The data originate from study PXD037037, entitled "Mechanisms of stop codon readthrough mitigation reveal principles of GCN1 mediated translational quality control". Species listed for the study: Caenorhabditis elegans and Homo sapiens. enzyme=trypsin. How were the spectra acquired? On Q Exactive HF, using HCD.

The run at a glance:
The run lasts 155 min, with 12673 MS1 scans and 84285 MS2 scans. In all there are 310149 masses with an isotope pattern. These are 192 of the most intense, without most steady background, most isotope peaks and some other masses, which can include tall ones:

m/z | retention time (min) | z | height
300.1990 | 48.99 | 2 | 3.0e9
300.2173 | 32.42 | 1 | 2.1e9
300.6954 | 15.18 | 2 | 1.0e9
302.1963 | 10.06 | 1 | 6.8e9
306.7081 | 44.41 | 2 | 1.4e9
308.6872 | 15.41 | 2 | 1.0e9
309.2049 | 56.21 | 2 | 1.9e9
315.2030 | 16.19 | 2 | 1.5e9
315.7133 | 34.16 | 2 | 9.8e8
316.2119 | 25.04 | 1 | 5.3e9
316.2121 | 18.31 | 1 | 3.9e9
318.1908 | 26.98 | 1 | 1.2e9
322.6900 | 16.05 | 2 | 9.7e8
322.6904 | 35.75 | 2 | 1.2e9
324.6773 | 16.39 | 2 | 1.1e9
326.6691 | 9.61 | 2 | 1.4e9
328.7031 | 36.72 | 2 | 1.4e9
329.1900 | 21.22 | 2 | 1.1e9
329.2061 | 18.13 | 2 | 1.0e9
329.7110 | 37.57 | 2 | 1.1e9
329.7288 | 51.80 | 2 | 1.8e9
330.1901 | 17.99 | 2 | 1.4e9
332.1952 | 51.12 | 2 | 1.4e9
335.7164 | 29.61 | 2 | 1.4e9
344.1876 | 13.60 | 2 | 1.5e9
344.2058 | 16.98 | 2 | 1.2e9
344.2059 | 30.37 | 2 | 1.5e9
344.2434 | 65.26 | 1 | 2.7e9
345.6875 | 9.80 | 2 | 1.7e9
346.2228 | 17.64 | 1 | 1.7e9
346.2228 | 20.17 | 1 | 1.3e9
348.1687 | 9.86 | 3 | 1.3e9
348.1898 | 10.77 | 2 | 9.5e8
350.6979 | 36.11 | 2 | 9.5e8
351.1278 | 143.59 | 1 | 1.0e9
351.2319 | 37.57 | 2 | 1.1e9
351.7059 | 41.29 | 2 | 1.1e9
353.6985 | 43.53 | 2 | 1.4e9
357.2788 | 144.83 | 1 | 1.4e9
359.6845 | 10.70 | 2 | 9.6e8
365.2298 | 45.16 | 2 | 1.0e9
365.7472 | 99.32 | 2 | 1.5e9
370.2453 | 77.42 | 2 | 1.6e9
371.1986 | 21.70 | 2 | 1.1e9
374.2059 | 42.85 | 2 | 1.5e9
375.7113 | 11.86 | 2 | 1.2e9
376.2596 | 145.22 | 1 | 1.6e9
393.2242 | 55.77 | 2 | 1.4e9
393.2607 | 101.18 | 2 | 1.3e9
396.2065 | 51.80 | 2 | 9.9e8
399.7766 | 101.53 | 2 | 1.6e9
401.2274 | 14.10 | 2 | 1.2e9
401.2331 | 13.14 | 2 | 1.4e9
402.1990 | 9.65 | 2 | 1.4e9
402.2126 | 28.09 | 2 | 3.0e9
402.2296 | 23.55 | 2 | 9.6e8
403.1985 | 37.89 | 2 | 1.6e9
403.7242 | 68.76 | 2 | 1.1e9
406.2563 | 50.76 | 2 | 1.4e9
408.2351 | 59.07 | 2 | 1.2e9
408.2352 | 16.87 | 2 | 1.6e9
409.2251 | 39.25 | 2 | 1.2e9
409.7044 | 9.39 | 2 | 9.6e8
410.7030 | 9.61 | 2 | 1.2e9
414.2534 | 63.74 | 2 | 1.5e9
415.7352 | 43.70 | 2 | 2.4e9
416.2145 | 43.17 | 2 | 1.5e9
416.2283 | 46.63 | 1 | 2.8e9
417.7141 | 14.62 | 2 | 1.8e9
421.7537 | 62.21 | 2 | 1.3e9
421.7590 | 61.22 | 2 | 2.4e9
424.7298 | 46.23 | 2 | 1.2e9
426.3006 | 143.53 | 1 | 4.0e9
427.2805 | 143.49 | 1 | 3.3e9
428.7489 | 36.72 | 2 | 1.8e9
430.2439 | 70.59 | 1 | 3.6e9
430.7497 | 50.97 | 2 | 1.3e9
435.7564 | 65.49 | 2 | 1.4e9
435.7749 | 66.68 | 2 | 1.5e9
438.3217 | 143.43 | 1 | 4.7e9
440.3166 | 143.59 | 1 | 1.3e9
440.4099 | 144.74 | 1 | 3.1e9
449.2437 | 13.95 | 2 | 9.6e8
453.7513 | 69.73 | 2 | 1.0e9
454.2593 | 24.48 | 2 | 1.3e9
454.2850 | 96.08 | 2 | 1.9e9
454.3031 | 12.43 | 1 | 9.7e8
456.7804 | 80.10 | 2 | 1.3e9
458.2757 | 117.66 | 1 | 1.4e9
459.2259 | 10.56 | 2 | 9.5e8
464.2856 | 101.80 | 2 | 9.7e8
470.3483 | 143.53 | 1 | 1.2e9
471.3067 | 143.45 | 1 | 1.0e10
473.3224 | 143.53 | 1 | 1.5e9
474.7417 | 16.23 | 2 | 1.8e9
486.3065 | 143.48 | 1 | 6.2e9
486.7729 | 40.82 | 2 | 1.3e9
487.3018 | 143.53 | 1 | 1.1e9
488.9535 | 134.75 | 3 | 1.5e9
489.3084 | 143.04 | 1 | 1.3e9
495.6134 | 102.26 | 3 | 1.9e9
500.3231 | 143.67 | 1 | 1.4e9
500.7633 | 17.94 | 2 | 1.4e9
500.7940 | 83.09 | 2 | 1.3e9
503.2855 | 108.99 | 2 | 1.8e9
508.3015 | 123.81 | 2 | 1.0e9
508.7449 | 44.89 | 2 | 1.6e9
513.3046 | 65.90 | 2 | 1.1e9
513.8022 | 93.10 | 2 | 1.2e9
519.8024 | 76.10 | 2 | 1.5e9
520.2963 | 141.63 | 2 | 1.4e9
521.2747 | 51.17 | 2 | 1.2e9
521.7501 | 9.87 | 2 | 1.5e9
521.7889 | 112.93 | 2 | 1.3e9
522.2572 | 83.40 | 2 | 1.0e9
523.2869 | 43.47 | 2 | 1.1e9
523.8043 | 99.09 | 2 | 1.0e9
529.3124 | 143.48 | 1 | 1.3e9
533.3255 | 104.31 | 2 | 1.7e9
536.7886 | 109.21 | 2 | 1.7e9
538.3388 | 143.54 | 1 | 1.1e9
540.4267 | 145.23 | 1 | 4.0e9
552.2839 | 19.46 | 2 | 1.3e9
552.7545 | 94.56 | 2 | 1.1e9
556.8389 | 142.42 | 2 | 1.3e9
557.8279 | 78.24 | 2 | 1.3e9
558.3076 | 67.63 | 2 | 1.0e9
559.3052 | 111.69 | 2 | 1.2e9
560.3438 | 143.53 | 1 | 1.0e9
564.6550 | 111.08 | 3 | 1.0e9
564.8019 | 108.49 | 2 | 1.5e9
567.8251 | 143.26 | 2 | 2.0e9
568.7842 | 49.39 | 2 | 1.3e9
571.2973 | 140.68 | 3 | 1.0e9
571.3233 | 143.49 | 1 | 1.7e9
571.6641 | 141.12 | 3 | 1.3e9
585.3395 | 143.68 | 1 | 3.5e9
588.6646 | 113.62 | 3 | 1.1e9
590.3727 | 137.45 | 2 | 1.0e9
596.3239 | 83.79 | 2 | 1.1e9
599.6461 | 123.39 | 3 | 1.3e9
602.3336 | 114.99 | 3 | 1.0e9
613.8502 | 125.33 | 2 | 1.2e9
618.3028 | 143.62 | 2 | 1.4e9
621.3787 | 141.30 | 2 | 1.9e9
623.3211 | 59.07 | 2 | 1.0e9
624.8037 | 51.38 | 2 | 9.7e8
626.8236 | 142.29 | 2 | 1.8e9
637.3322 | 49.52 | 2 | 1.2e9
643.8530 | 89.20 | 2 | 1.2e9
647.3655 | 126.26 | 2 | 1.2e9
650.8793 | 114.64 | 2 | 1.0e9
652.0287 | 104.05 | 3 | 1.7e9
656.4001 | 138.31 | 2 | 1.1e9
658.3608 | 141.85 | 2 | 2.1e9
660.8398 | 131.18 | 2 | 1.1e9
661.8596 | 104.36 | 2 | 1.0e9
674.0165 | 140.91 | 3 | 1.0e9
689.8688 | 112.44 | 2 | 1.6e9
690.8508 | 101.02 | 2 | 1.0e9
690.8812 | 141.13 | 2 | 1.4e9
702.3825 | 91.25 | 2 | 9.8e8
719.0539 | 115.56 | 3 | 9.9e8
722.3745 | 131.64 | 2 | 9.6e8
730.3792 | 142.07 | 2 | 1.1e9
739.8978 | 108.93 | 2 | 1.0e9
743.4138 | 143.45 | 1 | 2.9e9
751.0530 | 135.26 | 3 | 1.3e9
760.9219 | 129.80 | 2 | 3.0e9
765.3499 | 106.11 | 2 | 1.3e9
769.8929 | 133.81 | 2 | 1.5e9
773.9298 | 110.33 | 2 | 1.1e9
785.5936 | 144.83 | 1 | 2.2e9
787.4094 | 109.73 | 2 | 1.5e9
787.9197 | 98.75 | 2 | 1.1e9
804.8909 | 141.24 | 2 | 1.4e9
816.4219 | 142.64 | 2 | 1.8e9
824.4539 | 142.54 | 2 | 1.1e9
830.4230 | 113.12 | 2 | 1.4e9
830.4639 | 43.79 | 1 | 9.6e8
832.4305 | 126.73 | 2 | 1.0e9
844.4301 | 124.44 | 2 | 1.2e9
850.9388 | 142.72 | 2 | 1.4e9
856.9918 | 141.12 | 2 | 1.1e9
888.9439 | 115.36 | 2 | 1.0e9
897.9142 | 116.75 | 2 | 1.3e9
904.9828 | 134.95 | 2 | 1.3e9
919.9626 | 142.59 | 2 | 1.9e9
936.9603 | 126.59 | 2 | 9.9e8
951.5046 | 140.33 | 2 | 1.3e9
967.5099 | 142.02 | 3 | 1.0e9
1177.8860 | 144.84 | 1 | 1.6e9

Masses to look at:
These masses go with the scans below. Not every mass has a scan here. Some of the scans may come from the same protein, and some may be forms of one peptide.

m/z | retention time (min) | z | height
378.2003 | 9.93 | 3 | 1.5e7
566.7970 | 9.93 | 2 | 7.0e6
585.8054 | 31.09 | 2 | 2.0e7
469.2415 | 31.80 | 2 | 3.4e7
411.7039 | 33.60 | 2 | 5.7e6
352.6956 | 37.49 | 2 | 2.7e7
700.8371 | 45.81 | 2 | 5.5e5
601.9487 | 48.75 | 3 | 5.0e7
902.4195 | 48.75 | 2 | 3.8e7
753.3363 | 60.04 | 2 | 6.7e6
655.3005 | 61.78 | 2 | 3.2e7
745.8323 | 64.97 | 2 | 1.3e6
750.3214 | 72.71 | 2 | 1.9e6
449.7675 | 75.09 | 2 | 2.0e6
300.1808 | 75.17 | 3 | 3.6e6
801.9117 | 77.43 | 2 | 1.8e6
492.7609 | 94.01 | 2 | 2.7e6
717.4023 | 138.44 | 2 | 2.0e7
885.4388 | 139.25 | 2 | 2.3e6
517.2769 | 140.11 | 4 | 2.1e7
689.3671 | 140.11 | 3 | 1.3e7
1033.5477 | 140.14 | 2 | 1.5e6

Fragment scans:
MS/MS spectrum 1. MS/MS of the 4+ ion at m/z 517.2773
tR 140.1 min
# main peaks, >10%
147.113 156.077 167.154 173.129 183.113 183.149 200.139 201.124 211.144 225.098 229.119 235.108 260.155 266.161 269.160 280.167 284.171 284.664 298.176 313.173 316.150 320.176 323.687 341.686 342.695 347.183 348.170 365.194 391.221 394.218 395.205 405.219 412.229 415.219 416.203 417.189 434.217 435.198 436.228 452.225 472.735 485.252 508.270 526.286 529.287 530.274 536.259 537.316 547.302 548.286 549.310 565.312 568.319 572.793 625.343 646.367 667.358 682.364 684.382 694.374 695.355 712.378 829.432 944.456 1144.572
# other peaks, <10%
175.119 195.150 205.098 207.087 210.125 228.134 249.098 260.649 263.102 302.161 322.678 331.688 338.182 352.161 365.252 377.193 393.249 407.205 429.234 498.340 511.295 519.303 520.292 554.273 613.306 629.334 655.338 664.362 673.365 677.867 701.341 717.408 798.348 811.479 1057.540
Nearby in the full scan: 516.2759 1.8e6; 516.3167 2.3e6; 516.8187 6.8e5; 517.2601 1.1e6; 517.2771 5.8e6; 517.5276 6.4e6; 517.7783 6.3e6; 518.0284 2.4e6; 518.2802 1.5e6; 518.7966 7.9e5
Fragment assignments: 147.113: y1 +K, 284.171: y2 +H, 412.229: y3 +Q, 511.295: y4 +V, 568.319: y5 +G, 284.664: y5++, 625.343: y6 +G, 313.173: y6++, 682.364: y7 +G, 341.686: y7++, 829.432: y8 +F, 415.219: y8++, 944.456: y9 +D, 472.735: y9++, 1057.540: y10 +L, 1144.572: y11 +S, 572.793: y11++, 629.334: y12++ +L, 677.867: y13++ +P, 228.134: b2 +QV, 365.194: b3 +H, 452.225: b4 +S, 565.312: b5 +L, 712.378: b6 +F, 405.219: b7++ +P, 266.161: y2-H2O, 394.218: y3-H2O, 395.205: y3-NH3, 210.125: b2-H2O, 347.183: b3-H2O, 348.170: b3-NH3, 434.217: b4-H2O, 435.198: b4-NH3, 547.302: b5-H2O, 548.286: b5-NH3, 694.374: b6-H2O, 695.355: b6-NH3, 200.139: a2, 537.316: a5, 684.382: a6, 173.129: int. SL-CO, 183.113: int. SL-H2O, 183.149: int. PL-CO, 201.124: int. SL, 205.098: int. FG, 207.087: int. HS-H2O, 211.144: int. PL, 225.098: int. HS, 229.119: int. LD, 235.108: int. DF-CO, 263.102: int. DF, 280.167: int. PLS-H2O, 298.176: int. PLS, 316.150: int. SLD, 338.182: int. HSL, 429.234: int. LSLD, 485.252: int. HSLF, 526.286: int. PLSLD
Putative peptide: QVHSLFPLSLDFGGGVQHK
ID confidence: 0.99
Other contenders: n/a

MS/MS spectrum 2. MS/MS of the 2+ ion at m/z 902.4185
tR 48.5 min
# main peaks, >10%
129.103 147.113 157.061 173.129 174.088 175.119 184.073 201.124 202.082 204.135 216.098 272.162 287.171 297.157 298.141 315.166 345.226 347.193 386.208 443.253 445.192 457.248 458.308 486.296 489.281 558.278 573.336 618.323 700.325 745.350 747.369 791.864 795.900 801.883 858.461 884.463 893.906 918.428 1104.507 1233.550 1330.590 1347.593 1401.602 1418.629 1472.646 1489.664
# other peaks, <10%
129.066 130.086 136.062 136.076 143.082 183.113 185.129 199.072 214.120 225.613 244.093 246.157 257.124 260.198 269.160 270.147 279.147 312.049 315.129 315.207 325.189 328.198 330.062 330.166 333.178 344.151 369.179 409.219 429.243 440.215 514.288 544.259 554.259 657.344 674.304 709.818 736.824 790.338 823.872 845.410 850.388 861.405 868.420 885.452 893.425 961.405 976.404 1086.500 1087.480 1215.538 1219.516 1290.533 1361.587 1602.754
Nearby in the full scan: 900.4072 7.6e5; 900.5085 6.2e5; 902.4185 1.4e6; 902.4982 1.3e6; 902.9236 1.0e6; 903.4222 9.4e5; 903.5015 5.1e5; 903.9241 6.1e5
Fragment assignments: 147.113: y1 +K, 204.135: y2 +G, 333.178: y3 +E, 489.281: y4 +R, 618.323: y5 +E, 747.369: y6 +E, 861.405: y7 +N, 918.428: y8 +G, 1104.507: y9 +W, 1233.550: y10 +E, 1347.593: y11 +N, 674.304: y11++, 1418.629: y12 +A, 709.818: y12++, 1489.664: y13 +A, 745.350: y13++, 1602.754: y14 +L, 801.883: y14++, 845.410: y15++ +S, 202.082: b2 +NS, 315.166: b3 +L, 386.208: b4 +A, 457.248: b5 +A, 700.325: b7 +NE, 129.103: y1-H2O, 130.086: y1-NH3, 1086.500: y9-H2O, 1087.480: y9-NH3, 1215.538: y10-H2O, 1330.590: y11-NH3, 1401.602: y12-NH3, 1472.646: y13-NH3, 736.824: y13-NH3++, 184.073: b2-H2O, 297.157: b3-H2O, 298.141: b3-NH3, 369.179: b4-NH3, 440.215: b5-NH3, 554.259: b6-NH3, 174.088: a2, 287.171: a3, 429.243: a5, 893.425: precursor-H2O++, 893.906: precursor-NH3++, 143.082: int. AA, 173.129: int. SL-CO, 183.113: int. SL-H2O, 185.129: int. LA, 201.124: int. SL, 216.098: int. NE-CO, 244.093: int. NE, 257.124: int. AAN, 272.162: int. SLA, 315.129: int. ANE
Putative peptide: NSLAANEWGNEEREGK
ID confidence: 0.99
Other contenders: n/a

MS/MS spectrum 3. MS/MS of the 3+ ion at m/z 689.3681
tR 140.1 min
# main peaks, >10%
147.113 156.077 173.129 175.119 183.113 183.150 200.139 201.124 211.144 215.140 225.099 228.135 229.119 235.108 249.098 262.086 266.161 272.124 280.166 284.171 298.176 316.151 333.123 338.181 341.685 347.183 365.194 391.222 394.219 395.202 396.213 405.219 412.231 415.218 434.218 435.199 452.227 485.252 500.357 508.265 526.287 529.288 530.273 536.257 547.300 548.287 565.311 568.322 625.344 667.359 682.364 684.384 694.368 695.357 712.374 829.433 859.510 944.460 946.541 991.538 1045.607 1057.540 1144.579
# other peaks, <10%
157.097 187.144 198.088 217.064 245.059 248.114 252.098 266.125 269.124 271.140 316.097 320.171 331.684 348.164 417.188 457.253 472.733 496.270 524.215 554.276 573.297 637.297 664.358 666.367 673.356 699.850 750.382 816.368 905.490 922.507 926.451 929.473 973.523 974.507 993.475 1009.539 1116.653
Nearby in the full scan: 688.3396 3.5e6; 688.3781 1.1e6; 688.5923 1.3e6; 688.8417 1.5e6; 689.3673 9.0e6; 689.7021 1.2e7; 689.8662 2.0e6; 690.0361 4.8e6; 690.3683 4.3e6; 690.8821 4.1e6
The same neutral mass as scan 1, at another charge and at about the same time. Recurring here: scan 1's y7, y7++, y8, y8++, y9, y9++, y10 and y11.
Fragment assignments: 147.113: y1 +K, 284.171: y2 +H, 412.231: y3 +Q, 568.322: y5 +GV, 625.344: y6 +G, 682.364: y7 +G, 341.685: y7++, 829.433: y8 +F, 415.218: y8++, 944.460: y9 +D, 472.733: y9++, 1057.540: y10 +L, 1144.579: y11 +S, 228.135: b2 +QV, 365.194: b3 +H, 452.227: b4 +S, 565.311: b5 +L, 712.374: b6 +F, 405.219: b7++ +P, 922.507: b8 +L, 1009.539: b9 +S, 266.161: y2-H2O, 394.219: y3-H2O, 395.202: y3-NH3, 926.451: y9-H2O, 347.183: b3-H2O, 348.164: b3-NH3, 434.218: b4-H2O, 435.199: b4-NH3, 547.300: b5-H2O, 548.287: b5-NH3, 694.368: b6-H2O, 695.357: b6-NH3, 396.213: b7-H2O++, 905.490: b8-NH3, 991.538: b9-H2O, 496.270: b9-H2O++, 200.139: a2, 684.384: a6, 173.129: int. SL-CO, 183.113: int. SL-H2O, 183.150: int. PL-CO, 201.124: int. SL, 211.144: int. PL, 225.099: int. HS, 229.119: int. LD, 266.125: int. QH, 271.140: int. GGGV, 280.166: int. PLS-H2O, 298.176: int. PLS, 316.151: int. SLD, 320.171: int. HSL-H2O, 338.181: int. HSL, 485.252: int. HSLF, 526.287: int. PLSLD, 673.356: int. PLSLDF
Putative peptide: QVHSLFPLSLDFGGGVQHK
ID confidence: 0.99
Other contenders: n/a
Apparently also in the isolation window: GVDLDQLLDM(+15.99)SR, charge 2, m/z 689.34; its peaks: 157.097: b2, 175.119: y1, 272.124: b3, 524.215: y4, 637.297: y5, 750.382: y6, 993.475: y8

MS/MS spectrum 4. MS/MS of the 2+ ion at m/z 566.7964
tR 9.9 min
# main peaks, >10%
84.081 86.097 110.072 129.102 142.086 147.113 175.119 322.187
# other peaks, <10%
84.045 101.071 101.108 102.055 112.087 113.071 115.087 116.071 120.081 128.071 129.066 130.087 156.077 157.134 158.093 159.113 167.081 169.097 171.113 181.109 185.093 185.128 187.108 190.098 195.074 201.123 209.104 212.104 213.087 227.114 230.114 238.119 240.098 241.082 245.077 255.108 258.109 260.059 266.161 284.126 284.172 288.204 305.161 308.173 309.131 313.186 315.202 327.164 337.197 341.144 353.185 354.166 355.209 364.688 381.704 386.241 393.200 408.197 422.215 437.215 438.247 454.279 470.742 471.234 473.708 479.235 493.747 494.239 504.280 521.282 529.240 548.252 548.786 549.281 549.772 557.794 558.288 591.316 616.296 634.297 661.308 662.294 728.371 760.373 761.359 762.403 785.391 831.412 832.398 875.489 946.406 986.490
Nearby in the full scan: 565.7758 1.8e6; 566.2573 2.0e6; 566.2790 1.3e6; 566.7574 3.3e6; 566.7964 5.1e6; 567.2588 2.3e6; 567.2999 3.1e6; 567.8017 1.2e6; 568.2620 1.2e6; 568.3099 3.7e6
Fragment assignments: 147.113: y1 +K, 284.172: y2 +H, 355.209: y3 +A, 454.279: y4 +V, 762.403: y7 +GNH, 381.704: y7++, 875.489: y8 +I, 438.247: y8++, 258.109: b2 +QE, 986.490: b9, 493.747: b9++, 129.102: y1-H2O, 130.087: y1-NH3, 266.161: y2-H2O, 337.197: y3-H2O, 240.098: b2-H2O, 241.082: b2-NH3, 353.185: b3-H2O, 354.166: b3-NH3, 661.308: b6-H2O, 662.294: b6-NH3, 760.373: b7-H2O, 761.359: b7-NH3, 831.412: b8-H2O, 832.398: b8-NH3, 101.071: a1, 230.114: a2, 557.794: precursor-H2O++, 558.288: precursor-NH3++, 308.173: int. HVA, 309.131: int. GNH, 408.197: int. GNHV, 422.215: int. IGNH, 84.045: imm(E-H2O), 84.081: imm(K-NH3), 86.097: imm(L/I), 101.108: imm(K), 102.055: imm(E), 110.072: imm(H)
Putative peptide: QEIGNHVAHK
ID confidence: 0.99
Other contenders: n/a

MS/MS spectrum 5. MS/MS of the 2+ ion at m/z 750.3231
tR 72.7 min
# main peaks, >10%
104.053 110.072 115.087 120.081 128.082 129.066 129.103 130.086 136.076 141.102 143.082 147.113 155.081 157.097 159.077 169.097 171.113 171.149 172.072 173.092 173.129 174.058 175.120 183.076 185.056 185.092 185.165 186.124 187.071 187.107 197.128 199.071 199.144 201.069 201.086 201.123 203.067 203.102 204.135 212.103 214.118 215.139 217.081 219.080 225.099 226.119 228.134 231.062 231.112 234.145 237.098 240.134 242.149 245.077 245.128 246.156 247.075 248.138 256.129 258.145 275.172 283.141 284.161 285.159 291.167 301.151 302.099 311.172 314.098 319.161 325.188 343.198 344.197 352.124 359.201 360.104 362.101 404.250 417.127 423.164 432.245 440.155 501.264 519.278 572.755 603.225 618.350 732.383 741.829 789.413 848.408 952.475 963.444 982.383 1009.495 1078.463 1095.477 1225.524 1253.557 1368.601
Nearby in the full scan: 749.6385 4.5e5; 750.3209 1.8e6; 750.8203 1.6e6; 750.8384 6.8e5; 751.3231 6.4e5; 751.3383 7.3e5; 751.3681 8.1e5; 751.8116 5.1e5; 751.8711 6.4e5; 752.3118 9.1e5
Fragment assignments: 147.113: y1 +K, 204.135: y2 +G, 319.161: y3 +D, 432.245: y4 +L, 519.278: y5 +S, 618.350: y6 +V, 732.383: y7 +N, 789.413: y8 +G, 952.475: y9 +Y, 1009.495: y10 +G, 1253.557: y12 +DE, 1368.601: y13 +D, 247.075: b2 +MD, 362.101: b3 +D, 129.103: y1-H2O, 130.086: y1-NH3, 186.124: y2-H2O, 187.107: y2-NH3, 301.151: y3-H2O, 501.264: y5-H2O, 219.080: a2, 302.099: int. DEG, 360.104: int. DDE, 417.127: int. DDEG, 104.053: imm(M), 136.076: imm(Y)
Putative peptide: MDDEGYGNVSLDGK
ID confidence: 0.99
Other contenders: n/a

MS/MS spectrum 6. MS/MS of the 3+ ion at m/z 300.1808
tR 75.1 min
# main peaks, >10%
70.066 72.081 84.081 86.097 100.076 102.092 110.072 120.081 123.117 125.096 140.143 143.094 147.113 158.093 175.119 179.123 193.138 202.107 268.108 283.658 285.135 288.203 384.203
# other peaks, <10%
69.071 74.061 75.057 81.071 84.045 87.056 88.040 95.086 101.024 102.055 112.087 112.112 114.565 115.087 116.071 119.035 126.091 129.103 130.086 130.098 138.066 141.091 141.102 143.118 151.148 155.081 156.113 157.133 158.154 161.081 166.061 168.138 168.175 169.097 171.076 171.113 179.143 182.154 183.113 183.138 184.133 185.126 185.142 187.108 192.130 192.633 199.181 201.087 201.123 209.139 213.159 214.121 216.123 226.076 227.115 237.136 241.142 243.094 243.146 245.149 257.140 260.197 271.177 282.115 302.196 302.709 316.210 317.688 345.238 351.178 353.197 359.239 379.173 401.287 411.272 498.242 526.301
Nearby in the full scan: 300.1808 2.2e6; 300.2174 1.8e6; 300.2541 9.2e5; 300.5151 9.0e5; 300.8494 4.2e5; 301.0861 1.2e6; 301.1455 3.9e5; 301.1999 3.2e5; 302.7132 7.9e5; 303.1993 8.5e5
Fragment assignments: 175.119: y1 +R, 288.203: y2 +L, 401.287: y3 +L, 285.135: b2 +FH, 384.203: b3 +V, 498.242: b4 +N, 158.093: y1-NH3, 271.177: y2-NH3, 192.633: y3-NH3++, 257.140: a2, 209.139: int. HV-CO, 214.121: int. VN, 237.136: int. HV, 351.178: int. HVN, 72.081: imm(V), 86.097: imm(L/I), 87.056: imm(N), 110.072: imm(H), 112.087: imm(R-NH3), 120.081: imm(F)
Putative peptide: FHVNLLR
ID confidence: 0.95
Other contenders: n/a

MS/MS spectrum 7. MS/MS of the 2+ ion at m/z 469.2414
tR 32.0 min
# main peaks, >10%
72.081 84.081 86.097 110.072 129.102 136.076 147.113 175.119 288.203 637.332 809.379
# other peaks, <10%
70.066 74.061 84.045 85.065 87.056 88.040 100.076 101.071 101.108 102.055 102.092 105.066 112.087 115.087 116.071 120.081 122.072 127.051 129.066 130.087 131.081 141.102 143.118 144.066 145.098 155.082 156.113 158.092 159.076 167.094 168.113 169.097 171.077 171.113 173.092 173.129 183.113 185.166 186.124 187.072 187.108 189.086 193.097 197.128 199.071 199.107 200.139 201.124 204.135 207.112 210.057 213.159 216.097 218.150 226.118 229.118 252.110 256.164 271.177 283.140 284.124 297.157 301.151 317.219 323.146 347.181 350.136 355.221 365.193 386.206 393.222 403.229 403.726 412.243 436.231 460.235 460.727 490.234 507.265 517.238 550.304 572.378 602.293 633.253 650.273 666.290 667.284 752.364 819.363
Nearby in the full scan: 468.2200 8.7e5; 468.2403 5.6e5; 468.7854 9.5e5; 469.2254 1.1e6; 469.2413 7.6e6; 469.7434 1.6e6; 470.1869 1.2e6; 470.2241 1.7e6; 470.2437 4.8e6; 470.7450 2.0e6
Fragment assignments: 175.119: y1 +R, 288.203: y2 +I, 403.229: y3 +D, 550.304: y4 +F, 637.332: y5 +S, 752.364: y6 +D, 809.379: y7 +G, 186.124: b2 +KG, 301.151: b3 +D, 650.273: b6 +SFD, 158.092: y1-NH3, 271.177: y2-NH3, 386.206: y3-NH3, 168.113: b2-H2O, 169.097: b2-NH3, 283.140: b3-H2O, 284.124: b3-NH3, 517.238: b5-H2O, 633.253: b6-NH3, 101.108: a1, 460.235: precursor-H2O++, 460.727: precursor-NH3++, 350.136: int. DSF, 84.081: imm(K-NH3), 86.097: imm(L/I), 88.040: imm(D), 112.087: imm(R-NH3), 120.081: imm(F)
Putative peptide: KGDSFDIR
ID confidence: 0.99
Other contenders: n/a
Apparently also in the isolation window: INHAIAIGK, charge 2, m/z 468.79; its peaks: 147.113: y1, 204.135: y2, 317.219: y3, 365.193: b3, 436.231: b4, 572.378: y6

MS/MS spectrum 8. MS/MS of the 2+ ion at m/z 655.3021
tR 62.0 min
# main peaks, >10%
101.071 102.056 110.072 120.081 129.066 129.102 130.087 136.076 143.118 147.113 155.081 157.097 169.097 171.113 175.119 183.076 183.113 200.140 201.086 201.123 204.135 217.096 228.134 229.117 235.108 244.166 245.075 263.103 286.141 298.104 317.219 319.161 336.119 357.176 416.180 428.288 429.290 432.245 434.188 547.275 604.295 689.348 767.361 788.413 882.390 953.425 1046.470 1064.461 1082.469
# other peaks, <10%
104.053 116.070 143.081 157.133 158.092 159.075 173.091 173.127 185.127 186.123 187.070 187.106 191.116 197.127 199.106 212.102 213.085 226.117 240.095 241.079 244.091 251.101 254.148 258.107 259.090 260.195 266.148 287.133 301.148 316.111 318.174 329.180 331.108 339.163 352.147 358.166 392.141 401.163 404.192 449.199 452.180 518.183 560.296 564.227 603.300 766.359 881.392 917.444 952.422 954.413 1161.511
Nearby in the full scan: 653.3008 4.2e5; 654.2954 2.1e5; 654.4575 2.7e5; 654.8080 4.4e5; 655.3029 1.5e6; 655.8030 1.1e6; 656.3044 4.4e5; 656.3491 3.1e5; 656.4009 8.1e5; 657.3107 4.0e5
Fragment assignments: 147.113: y1 +K, 260.195: y2 +I, 317.219: y3 +G, 432.245: y4 +D, 560.296: y5 +Q, 689.348: y6 +E, 788.413: y7 +V, 917.444: y8 +E, 1161.511: y10 +DE, 263.103: b2 +FD, 392.141: b3 +E, 129.102: y1-H2O, 130.087: y1-NH3, 235.108: a2, 286.141: int. DGI, 339.163: int. VEQ-H2O, 357.176: int. VEQ, 101.071: imm(Q), 102.056: imm(E), 120.081: imm(F)
Putative peptide: FDEEVEQDGIK selected as M+1
ID confidence: 0.99
Other contenders: n/a

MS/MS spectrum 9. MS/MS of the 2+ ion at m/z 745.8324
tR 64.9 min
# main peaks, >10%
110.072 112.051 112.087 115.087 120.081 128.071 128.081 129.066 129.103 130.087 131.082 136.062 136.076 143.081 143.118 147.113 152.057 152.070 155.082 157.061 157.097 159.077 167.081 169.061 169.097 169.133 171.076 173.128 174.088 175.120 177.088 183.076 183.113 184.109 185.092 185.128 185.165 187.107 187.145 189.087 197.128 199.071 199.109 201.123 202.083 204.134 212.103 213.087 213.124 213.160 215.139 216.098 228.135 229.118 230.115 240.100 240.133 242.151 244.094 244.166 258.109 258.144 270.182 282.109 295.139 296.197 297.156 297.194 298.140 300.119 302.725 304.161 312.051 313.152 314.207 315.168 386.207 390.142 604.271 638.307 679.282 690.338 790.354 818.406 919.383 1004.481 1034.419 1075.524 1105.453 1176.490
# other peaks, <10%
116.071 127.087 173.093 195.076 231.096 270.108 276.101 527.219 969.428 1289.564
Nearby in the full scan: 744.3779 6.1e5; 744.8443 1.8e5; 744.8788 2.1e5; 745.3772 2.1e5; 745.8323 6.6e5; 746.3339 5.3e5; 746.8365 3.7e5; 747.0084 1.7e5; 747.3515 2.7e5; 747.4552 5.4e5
Relative to scan 2, this peptide measures about 313.17 Da lighter. Recurring here: that scan's b2, b3 and b4. Shifted by that mass: scan 2's y11 to 1034.419 (y8 here), y12 to 1105.453 (y9 here), y13 to 1176.490 (y10 here), y14 to 1289.564 (y11 here).
Fragment assignments: 175.120: y1 +R, 304.161: y2 +E, 604.271: y5 +GNE, 790.354: y6 +W, 919.383: y7 +E, 1034.419: y8 +N(+0.98), 1105.453: y9 +A, 1176.490: y10 +A, 1289.564: y11 +L, 202.083: b2 +NS, 315.168: b3 +L, 386.207: b4 +A, 297.156: b3-H2O, 298.140: b3-NH3, 174.088: a2, 258.109: int. AAN(+0.98), 112.087: imm(R-NH3)
Putative peptide: NSLAAN(+0.98)EWGNEER
ID confidence: 0.99
Other contenders: n/a

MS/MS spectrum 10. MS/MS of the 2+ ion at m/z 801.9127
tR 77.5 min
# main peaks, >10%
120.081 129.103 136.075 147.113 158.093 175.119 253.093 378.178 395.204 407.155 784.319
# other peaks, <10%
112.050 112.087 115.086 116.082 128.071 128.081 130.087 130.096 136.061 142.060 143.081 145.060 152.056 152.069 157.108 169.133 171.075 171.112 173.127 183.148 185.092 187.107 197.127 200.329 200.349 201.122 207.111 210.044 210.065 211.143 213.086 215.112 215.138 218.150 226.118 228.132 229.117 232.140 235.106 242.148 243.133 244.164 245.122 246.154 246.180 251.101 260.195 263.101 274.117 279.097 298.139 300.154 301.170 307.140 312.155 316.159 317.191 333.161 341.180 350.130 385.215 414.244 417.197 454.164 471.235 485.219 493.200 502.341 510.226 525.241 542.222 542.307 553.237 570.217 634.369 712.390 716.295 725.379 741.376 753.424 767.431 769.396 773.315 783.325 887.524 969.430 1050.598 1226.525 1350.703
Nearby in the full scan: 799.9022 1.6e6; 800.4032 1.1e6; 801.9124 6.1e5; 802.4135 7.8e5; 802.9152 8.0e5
Fragment assignments: 147.113: y1 +K, 246.180: y2 +V, 634.369: y6, 887.524: y9 +GPV, 1050.598: y10 +Y, 1350.703: y13 +SNV, 253.093: b2 +HD, 454.164: b4 +SN, 553.237: b5 +V, 716.295: b6 +Y, 773.315: b7 +G, 969.430: b9 +PV, 485.219: b9++, 129.103: y1-H2O, 130.087: y1-NH3, 1226.525: b12-H2O, 525.241: a5, 136.075: imm(Y)
Putative peptide: HDSNVYGPVSTSLVK
ID confidence: 0.99
Other contenders: n/a

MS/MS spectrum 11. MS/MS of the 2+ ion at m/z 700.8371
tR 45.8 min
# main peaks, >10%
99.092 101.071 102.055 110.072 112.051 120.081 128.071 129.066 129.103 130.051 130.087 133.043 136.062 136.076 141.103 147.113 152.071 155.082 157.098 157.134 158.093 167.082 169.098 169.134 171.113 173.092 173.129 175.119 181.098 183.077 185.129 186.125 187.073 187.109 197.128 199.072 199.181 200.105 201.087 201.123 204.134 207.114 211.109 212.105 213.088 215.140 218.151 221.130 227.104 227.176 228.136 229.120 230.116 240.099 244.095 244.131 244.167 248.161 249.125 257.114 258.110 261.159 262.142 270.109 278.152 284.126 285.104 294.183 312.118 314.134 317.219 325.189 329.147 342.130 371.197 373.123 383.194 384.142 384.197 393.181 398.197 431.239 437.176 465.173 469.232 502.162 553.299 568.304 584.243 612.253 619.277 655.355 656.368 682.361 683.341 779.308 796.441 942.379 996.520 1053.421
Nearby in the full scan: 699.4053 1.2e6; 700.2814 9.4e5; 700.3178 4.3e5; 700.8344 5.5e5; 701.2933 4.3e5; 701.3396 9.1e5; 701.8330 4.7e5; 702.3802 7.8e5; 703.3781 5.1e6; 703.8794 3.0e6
Fragment assignments: 147.113: y1 +K, 262.142: y2 +D, 796.441: y8, 996.520: y10 +AE, 244.131: b3 +SGV, 129.103: y1-H2O, 130.087: y1-NH3, 102.055: imm(E), 110.072: imm(H), 133.043: imm(C(cam))
Putative peptide: SGVC(+57.02)AEAAAAHIDK selected as M+1
ID confidence: 0.30
Other contenders: n/a

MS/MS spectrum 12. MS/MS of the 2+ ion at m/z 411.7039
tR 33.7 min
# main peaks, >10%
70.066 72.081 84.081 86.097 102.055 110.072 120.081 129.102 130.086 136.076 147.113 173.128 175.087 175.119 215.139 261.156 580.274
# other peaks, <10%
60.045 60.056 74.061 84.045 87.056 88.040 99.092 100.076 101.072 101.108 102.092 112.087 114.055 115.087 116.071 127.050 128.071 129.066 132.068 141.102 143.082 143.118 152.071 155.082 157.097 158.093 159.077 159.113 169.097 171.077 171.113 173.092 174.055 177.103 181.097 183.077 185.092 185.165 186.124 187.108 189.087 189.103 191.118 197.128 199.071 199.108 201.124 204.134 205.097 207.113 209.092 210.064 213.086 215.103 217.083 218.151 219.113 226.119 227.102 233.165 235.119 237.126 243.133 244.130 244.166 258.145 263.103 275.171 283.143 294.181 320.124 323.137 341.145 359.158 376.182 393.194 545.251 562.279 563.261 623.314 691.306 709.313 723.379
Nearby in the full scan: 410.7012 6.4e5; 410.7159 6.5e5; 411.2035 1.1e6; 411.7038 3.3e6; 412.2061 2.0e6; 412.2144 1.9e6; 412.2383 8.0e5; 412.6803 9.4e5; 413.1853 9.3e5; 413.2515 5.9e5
Fragment assignments: 147.113: y1 +K, 261.156: y2 +N, 376.182: y3 +D, 580.274: y5 +GF, 709.313: y6 +E, 243.133: b2 +LE, 129.102: y1-H2O, 130.086: y1-NH3, 244.130: y2-NH3, 359.158: y3-NH3, 691.306: y6-H2O, 215.139: a2, 320.124: int. GFD, 84.045: imm(E-H2O), 84.081: imm(K-NH3), 86.097: imm(L/I), 87.056: imm(N), 88.040: imm(D), 101.108: imm(K), 102.055: imm(E), 120.081: imm(F)
Putative peptide: LEGFDNK
ID confidence: 0.80
Other contenders: n/a

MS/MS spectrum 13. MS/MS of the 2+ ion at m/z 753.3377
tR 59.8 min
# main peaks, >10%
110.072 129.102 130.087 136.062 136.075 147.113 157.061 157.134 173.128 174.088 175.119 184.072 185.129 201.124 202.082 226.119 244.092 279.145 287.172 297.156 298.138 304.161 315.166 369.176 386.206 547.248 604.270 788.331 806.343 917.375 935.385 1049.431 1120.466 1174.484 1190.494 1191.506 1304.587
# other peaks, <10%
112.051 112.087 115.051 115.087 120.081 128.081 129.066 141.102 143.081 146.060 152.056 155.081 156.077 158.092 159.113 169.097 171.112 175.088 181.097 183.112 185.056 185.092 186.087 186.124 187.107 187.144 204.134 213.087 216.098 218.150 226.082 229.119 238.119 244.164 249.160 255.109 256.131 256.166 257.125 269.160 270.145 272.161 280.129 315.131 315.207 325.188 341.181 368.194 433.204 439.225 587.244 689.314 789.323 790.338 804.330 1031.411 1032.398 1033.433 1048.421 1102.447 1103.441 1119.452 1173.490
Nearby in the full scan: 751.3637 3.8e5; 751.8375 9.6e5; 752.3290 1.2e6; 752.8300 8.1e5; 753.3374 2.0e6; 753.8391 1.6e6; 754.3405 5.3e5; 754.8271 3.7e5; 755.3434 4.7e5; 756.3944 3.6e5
Against scan 9, this peptide measures about 15.01 Da heavier. Recurring here: scan 9's b2, b3, b4, y1, y2 and y5. Shifted by that mass: that scan's y8 to 1049.431, y9 to 1120.466, y10 to 1191.506, y11 to 1304.587.
Fragment assignments: 175.119: y1 +R, 304.161: y2 +E, 433.204: y3 +E, 547.248: y4 +N, 604.270: y5 +G, 806.343: y6 +W(+15.99), 935.385: y7 +E, 1049.431: y8 +N, 1120.466: y9 +A, 1191.506: y10 +A, 1304.587: y11 +L, 202.082: b2 +NS, 315.166: b3 +L, 386.206: b4 +A, 158.092: y1-NH3, 587.244: y5-NH3, 788.331: y6-H2O, 789.323: y6-NH3, 917.375: y7-H2O, 1031.411: y8-H2O, 1032.398: y8-NH3, 1102.447: y9-H2O, 1103.441: y9-NH3, 1173.490: y10-H2O, 1174.484: y10-NH3, 184.072: b2-H2O, 185.056: b2-NH3, 297.156: b3-H2O, 298.138: b3-NH3, 368.194: b4-H2O, 369.176: b4-NH3, 174.088: a2, 287.172: a3, 115.087: int. AA-CO, 143.081: int. AA, 157.134: int. LA-CO, 173.128: int. SL-CO, 183.112: int. SL-H2O, 185.129: int. LA, 186.087: int. AN, 201.124: int. SL, 216.098: int. NE-CO, 226.082: int. NE-H2O, 244.092: int. NE, 256.166: int. LAA, 257.125: int. AAN, 272.161: int. SLA, 315.131: int. ANE, 112.087: imm(R-NH3)
Putative peptide: NSLAANEW(+15.99)GNEER
ID confidence: 0.75
Other contenders: n/a

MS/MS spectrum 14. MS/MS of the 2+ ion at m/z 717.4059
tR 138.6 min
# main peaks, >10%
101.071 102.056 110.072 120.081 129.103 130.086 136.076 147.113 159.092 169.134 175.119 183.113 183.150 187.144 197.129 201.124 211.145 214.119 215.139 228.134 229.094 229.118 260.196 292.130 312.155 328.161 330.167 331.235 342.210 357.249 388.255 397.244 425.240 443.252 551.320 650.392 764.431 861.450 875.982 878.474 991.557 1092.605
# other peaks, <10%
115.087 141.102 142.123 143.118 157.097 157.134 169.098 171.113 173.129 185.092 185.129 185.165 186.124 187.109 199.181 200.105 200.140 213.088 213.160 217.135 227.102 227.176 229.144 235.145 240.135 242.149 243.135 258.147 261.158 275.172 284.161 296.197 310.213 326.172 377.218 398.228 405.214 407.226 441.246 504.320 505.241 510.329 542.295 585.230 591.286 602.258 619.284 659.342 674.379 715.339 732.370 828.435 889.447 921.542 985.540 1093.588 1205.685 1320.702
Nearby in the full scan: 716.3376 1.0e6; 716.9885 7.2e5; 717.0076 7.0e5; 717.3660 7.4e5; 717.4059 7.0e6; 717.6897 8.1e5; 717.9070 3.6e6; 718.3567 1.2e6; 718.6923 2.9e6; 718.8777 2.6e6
Fragment assignments: 147.113: y1 +K, 260.196: y2 +I, 331.235: y3 +A, 388.255: y4 +G, 551.320: y5 +Y, 650.392: y6 +V, 764.431: y7 +N, 878.474: y8 +N, 991.557: y9 +I, 1092.605: y10 +T, 1205.685: y11 +L, 1320.702: y12 +D, 229.118: b2 +LD, 443.252: b4 +LT, 129.103: y1-H2O, 130.086: y1-NH3, 861.450: y8-NH3, 425.240: b4-H2O, 201.124: a2, 157.134: int. AI-CO, 185.129: int. AI, 186.124: int. NV-CO, 187.144: int. LT-CO, 197.129: int. LT-H2O, 200.140: int. IN-CO, 214.119: int. NV, 215.139: int. LT, 228.134: int. IN, 229.094: int. NN, 242.149: int. GAI, 292.130: int. YGA, 312.155: int. DLT-H2O, 328.161: int. NNV, 330.167: int. DLT, 405.214: int. YGAI, 441.246: int. INNV, 136.076: imm(Y)
Putative peptide: LDLTINNVYGAIK
ID confidence: 0.99
Other contenders: n/a

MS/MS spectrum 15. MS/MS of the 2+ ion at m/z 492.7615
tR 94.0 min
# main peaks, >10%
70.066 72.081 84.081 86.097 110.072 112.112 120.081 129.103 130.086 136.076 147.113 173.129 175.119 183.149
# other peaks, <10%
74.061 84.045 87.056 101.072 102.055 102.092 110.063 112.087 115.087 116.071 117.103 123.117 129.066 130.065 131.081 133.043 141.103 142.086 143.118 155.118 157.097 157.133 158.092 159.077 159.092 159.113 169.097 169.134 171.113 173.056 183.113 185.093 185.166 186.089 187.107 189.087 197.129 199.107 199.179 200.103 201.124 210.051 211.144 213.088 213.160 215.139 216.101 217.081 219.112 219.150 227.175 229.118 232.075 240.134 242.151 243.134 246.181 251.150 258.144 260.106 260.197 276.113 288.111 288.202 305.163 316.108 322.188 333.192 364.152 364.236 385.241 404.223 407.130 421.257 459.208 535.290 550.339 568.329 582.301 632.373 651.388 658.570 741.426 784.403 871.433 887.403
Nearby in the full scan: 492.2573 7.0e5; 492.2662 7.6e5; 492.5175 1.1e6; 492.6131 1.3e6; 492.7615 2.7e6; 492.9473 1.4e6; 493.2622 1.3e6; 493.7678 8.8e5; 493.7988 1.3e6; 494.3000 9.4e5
Fragment assignments: 175.119: y1 +R, 322.188: y2 +F, 421.257: y3 +V, 568.329: y4 +F, 784.403: y6 +SE, 871.433: y7 +S, 201.124: b2 +LS, 158.092: y1-NH3, 305.163: y2-NH3, 183.113: b2-H2O, 173.129: a2, 364.152: int. SEF, 72.081: imm(V), 84.045: imm(E-H2O), 86.097: imm(L/I), 102.055: imm(E), 112.087: imm(R-NH3), 120.081: imm(F)
Putative peptide: LSSEFVFR
ID confidence: 0.99
Other contenders: n/a

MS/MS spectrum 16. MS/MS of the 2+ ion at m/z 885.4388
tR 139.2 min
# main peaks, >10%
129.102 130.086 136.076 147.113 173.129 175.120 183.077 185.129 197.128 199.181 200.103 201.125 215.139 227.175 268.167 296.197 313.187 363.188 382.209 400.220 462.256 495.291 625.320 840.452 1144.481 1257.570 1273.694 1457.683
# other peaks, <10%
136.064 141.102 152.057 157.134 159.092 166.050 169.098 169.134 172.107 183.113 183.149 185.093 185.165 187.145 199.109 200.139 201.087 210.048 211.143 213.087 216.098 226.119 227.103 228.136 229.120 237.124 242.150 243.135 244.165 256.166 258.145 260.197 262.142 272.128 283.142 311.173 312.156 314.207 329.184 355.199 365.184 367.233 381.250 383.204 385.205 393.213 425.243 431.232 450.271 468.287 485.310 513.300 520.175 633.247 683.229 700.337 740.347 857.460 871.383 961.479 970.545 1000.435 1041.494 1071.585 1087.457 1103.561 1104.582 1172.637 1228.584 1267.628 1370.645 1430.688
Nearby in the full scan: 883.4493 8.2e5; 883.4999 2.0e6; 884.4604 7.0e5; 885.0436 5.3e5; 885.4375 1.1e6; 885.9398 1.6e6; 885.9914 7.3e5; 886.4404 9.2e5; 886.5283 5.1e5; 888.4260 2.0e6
Fragment assignments: 147.113: y1 +K, 262.142: y2 +D, 363.188: y3 +T, 462.256: y4 +V, 625.320: y5 +Y, 740.347: y6 +D, 871.383: y7 +M, 1000.435: y8 +E, 1087.457: y9 +S, 1144.481: y10 +G, 1257.570: y11 +L, 1370.645: y12 +L, 1457.683: y13 +S, 200.103: b2 +AQ, 313.187: b3 +L, 400.220: b4 +S, 513.300: b5 +L, 129.102: y1-H2O, 130.086: y1-NH3, 183.077: b2-NH3, 382.209: b4-H2O, 495.291: b5-H2O, 172.107: a2, 485.310: a5, 173.129: int. LS-CO, 183.113: int. LS-H2O, 199.181: int. LL-CO, 201.125: int. LS, 227.175: int. LL, 242.150: int. QL, 258.145: int. LGS, 296.197: int. LSL-H2O, 311.173: int. QLS-H2O, 314.207: int. LSL, 329.184: int. QLS, 136.076: imm(Y)
Putative peptide: AQLSLLGSEMDYVTDK
ID confidence: 0.99
Other contenders: n/a

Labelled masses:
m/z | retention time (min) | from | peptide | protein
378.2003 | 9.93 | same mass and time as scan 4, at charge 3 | QEIGNHVAHK | sptl-3
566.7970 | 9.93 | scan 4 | QEIGNHVAHK | sptl-3
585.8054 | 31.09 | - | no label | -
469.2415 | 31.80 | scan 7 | KGDSFDIR | lec-1
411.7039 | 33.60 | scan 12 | LEGFDNK (uncertain) | gars-1, if the peptide is right
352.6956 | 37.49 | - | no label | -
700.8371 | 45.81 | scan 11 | SGVC(+57.02)AEAAAAHIDK selected as M+1 (only a guess) | sptl-3, if the peptide is right
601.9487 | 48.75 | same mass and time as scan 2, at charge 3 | NSLAANEWGNEEREGK | lec-1
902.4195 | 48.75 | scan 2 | NSLAANEWGNEEREGK | lec-1
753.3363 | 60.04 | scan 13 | NSLAANEW(+15.99)GNEER (uncertain) | lec-1, if the peptide is right
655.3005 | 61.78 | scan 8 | FDEEVEQDGIK selected as M+1 | Iron-sulfur cluster assembly 1 homolog, mitochondrial (A5HWB2)
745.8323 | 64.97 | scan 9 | NSLAAN(+0.98)EWGNEER | lec-1
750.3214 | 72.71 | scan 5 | MDDEGYGNVSLDGK | hpo-29
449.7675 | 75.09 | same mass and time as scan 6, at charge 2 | FHVNLLR | lec-1
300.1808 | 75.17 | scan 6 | FHVNLLR | lec-1
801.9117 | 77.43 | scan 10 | HDSNVYGPVSTSLVK | immp-2
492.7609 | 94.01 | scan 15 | LSSEFVFR | Iron-sulfur cluster assembly 1 homolog, mitochondrial (A5HWB2)
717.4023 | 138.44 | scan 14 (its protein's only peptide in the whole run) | LDLTINNVYGAIK | ugt-60 (rests on one peptide)
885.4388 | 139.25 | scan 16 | AQLSLLGSEMDYVTDK | Iron-sulfur cluster assembly 1 homolog, mitochondrial (A5HWB2)
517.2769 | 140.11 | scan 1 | QVHSLFPLSLDFGGGVQHK | hpo-29
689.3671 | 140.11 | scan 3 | QVHSLFPLSLDFGGGVQHK | hpo-29
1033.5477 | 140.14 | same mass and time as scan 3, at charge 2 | QVHSLFPLSLDFGGGVQHK | hpo-29

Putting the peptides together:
- Scans 1, 3 and 5: 2 peptides of N-alpha-acetyltransferase 16, NatA auxiliary subunit (hpo-29, Q8WTL6). These scans cover residues 359-372 and 822-840 of its 852 residues.
- Scans 2, 6, 7 and 9: 4 peptides of 32 kDa beta-galactoside-binding lectin (lec-1, P36573). These scans cover residues 91-98, 179-185 and 206-221 of its 279 residues. Scan 13 may belong here too.
- Scans 8, 15 and 16: 3 peptides of Iron-sulfur cluster assembly 1 homolog, mitochondrial (CELE_Y39B6A.3, A5HWB2). These scans cover residues 75-85 and 92-115 of its 131 residues.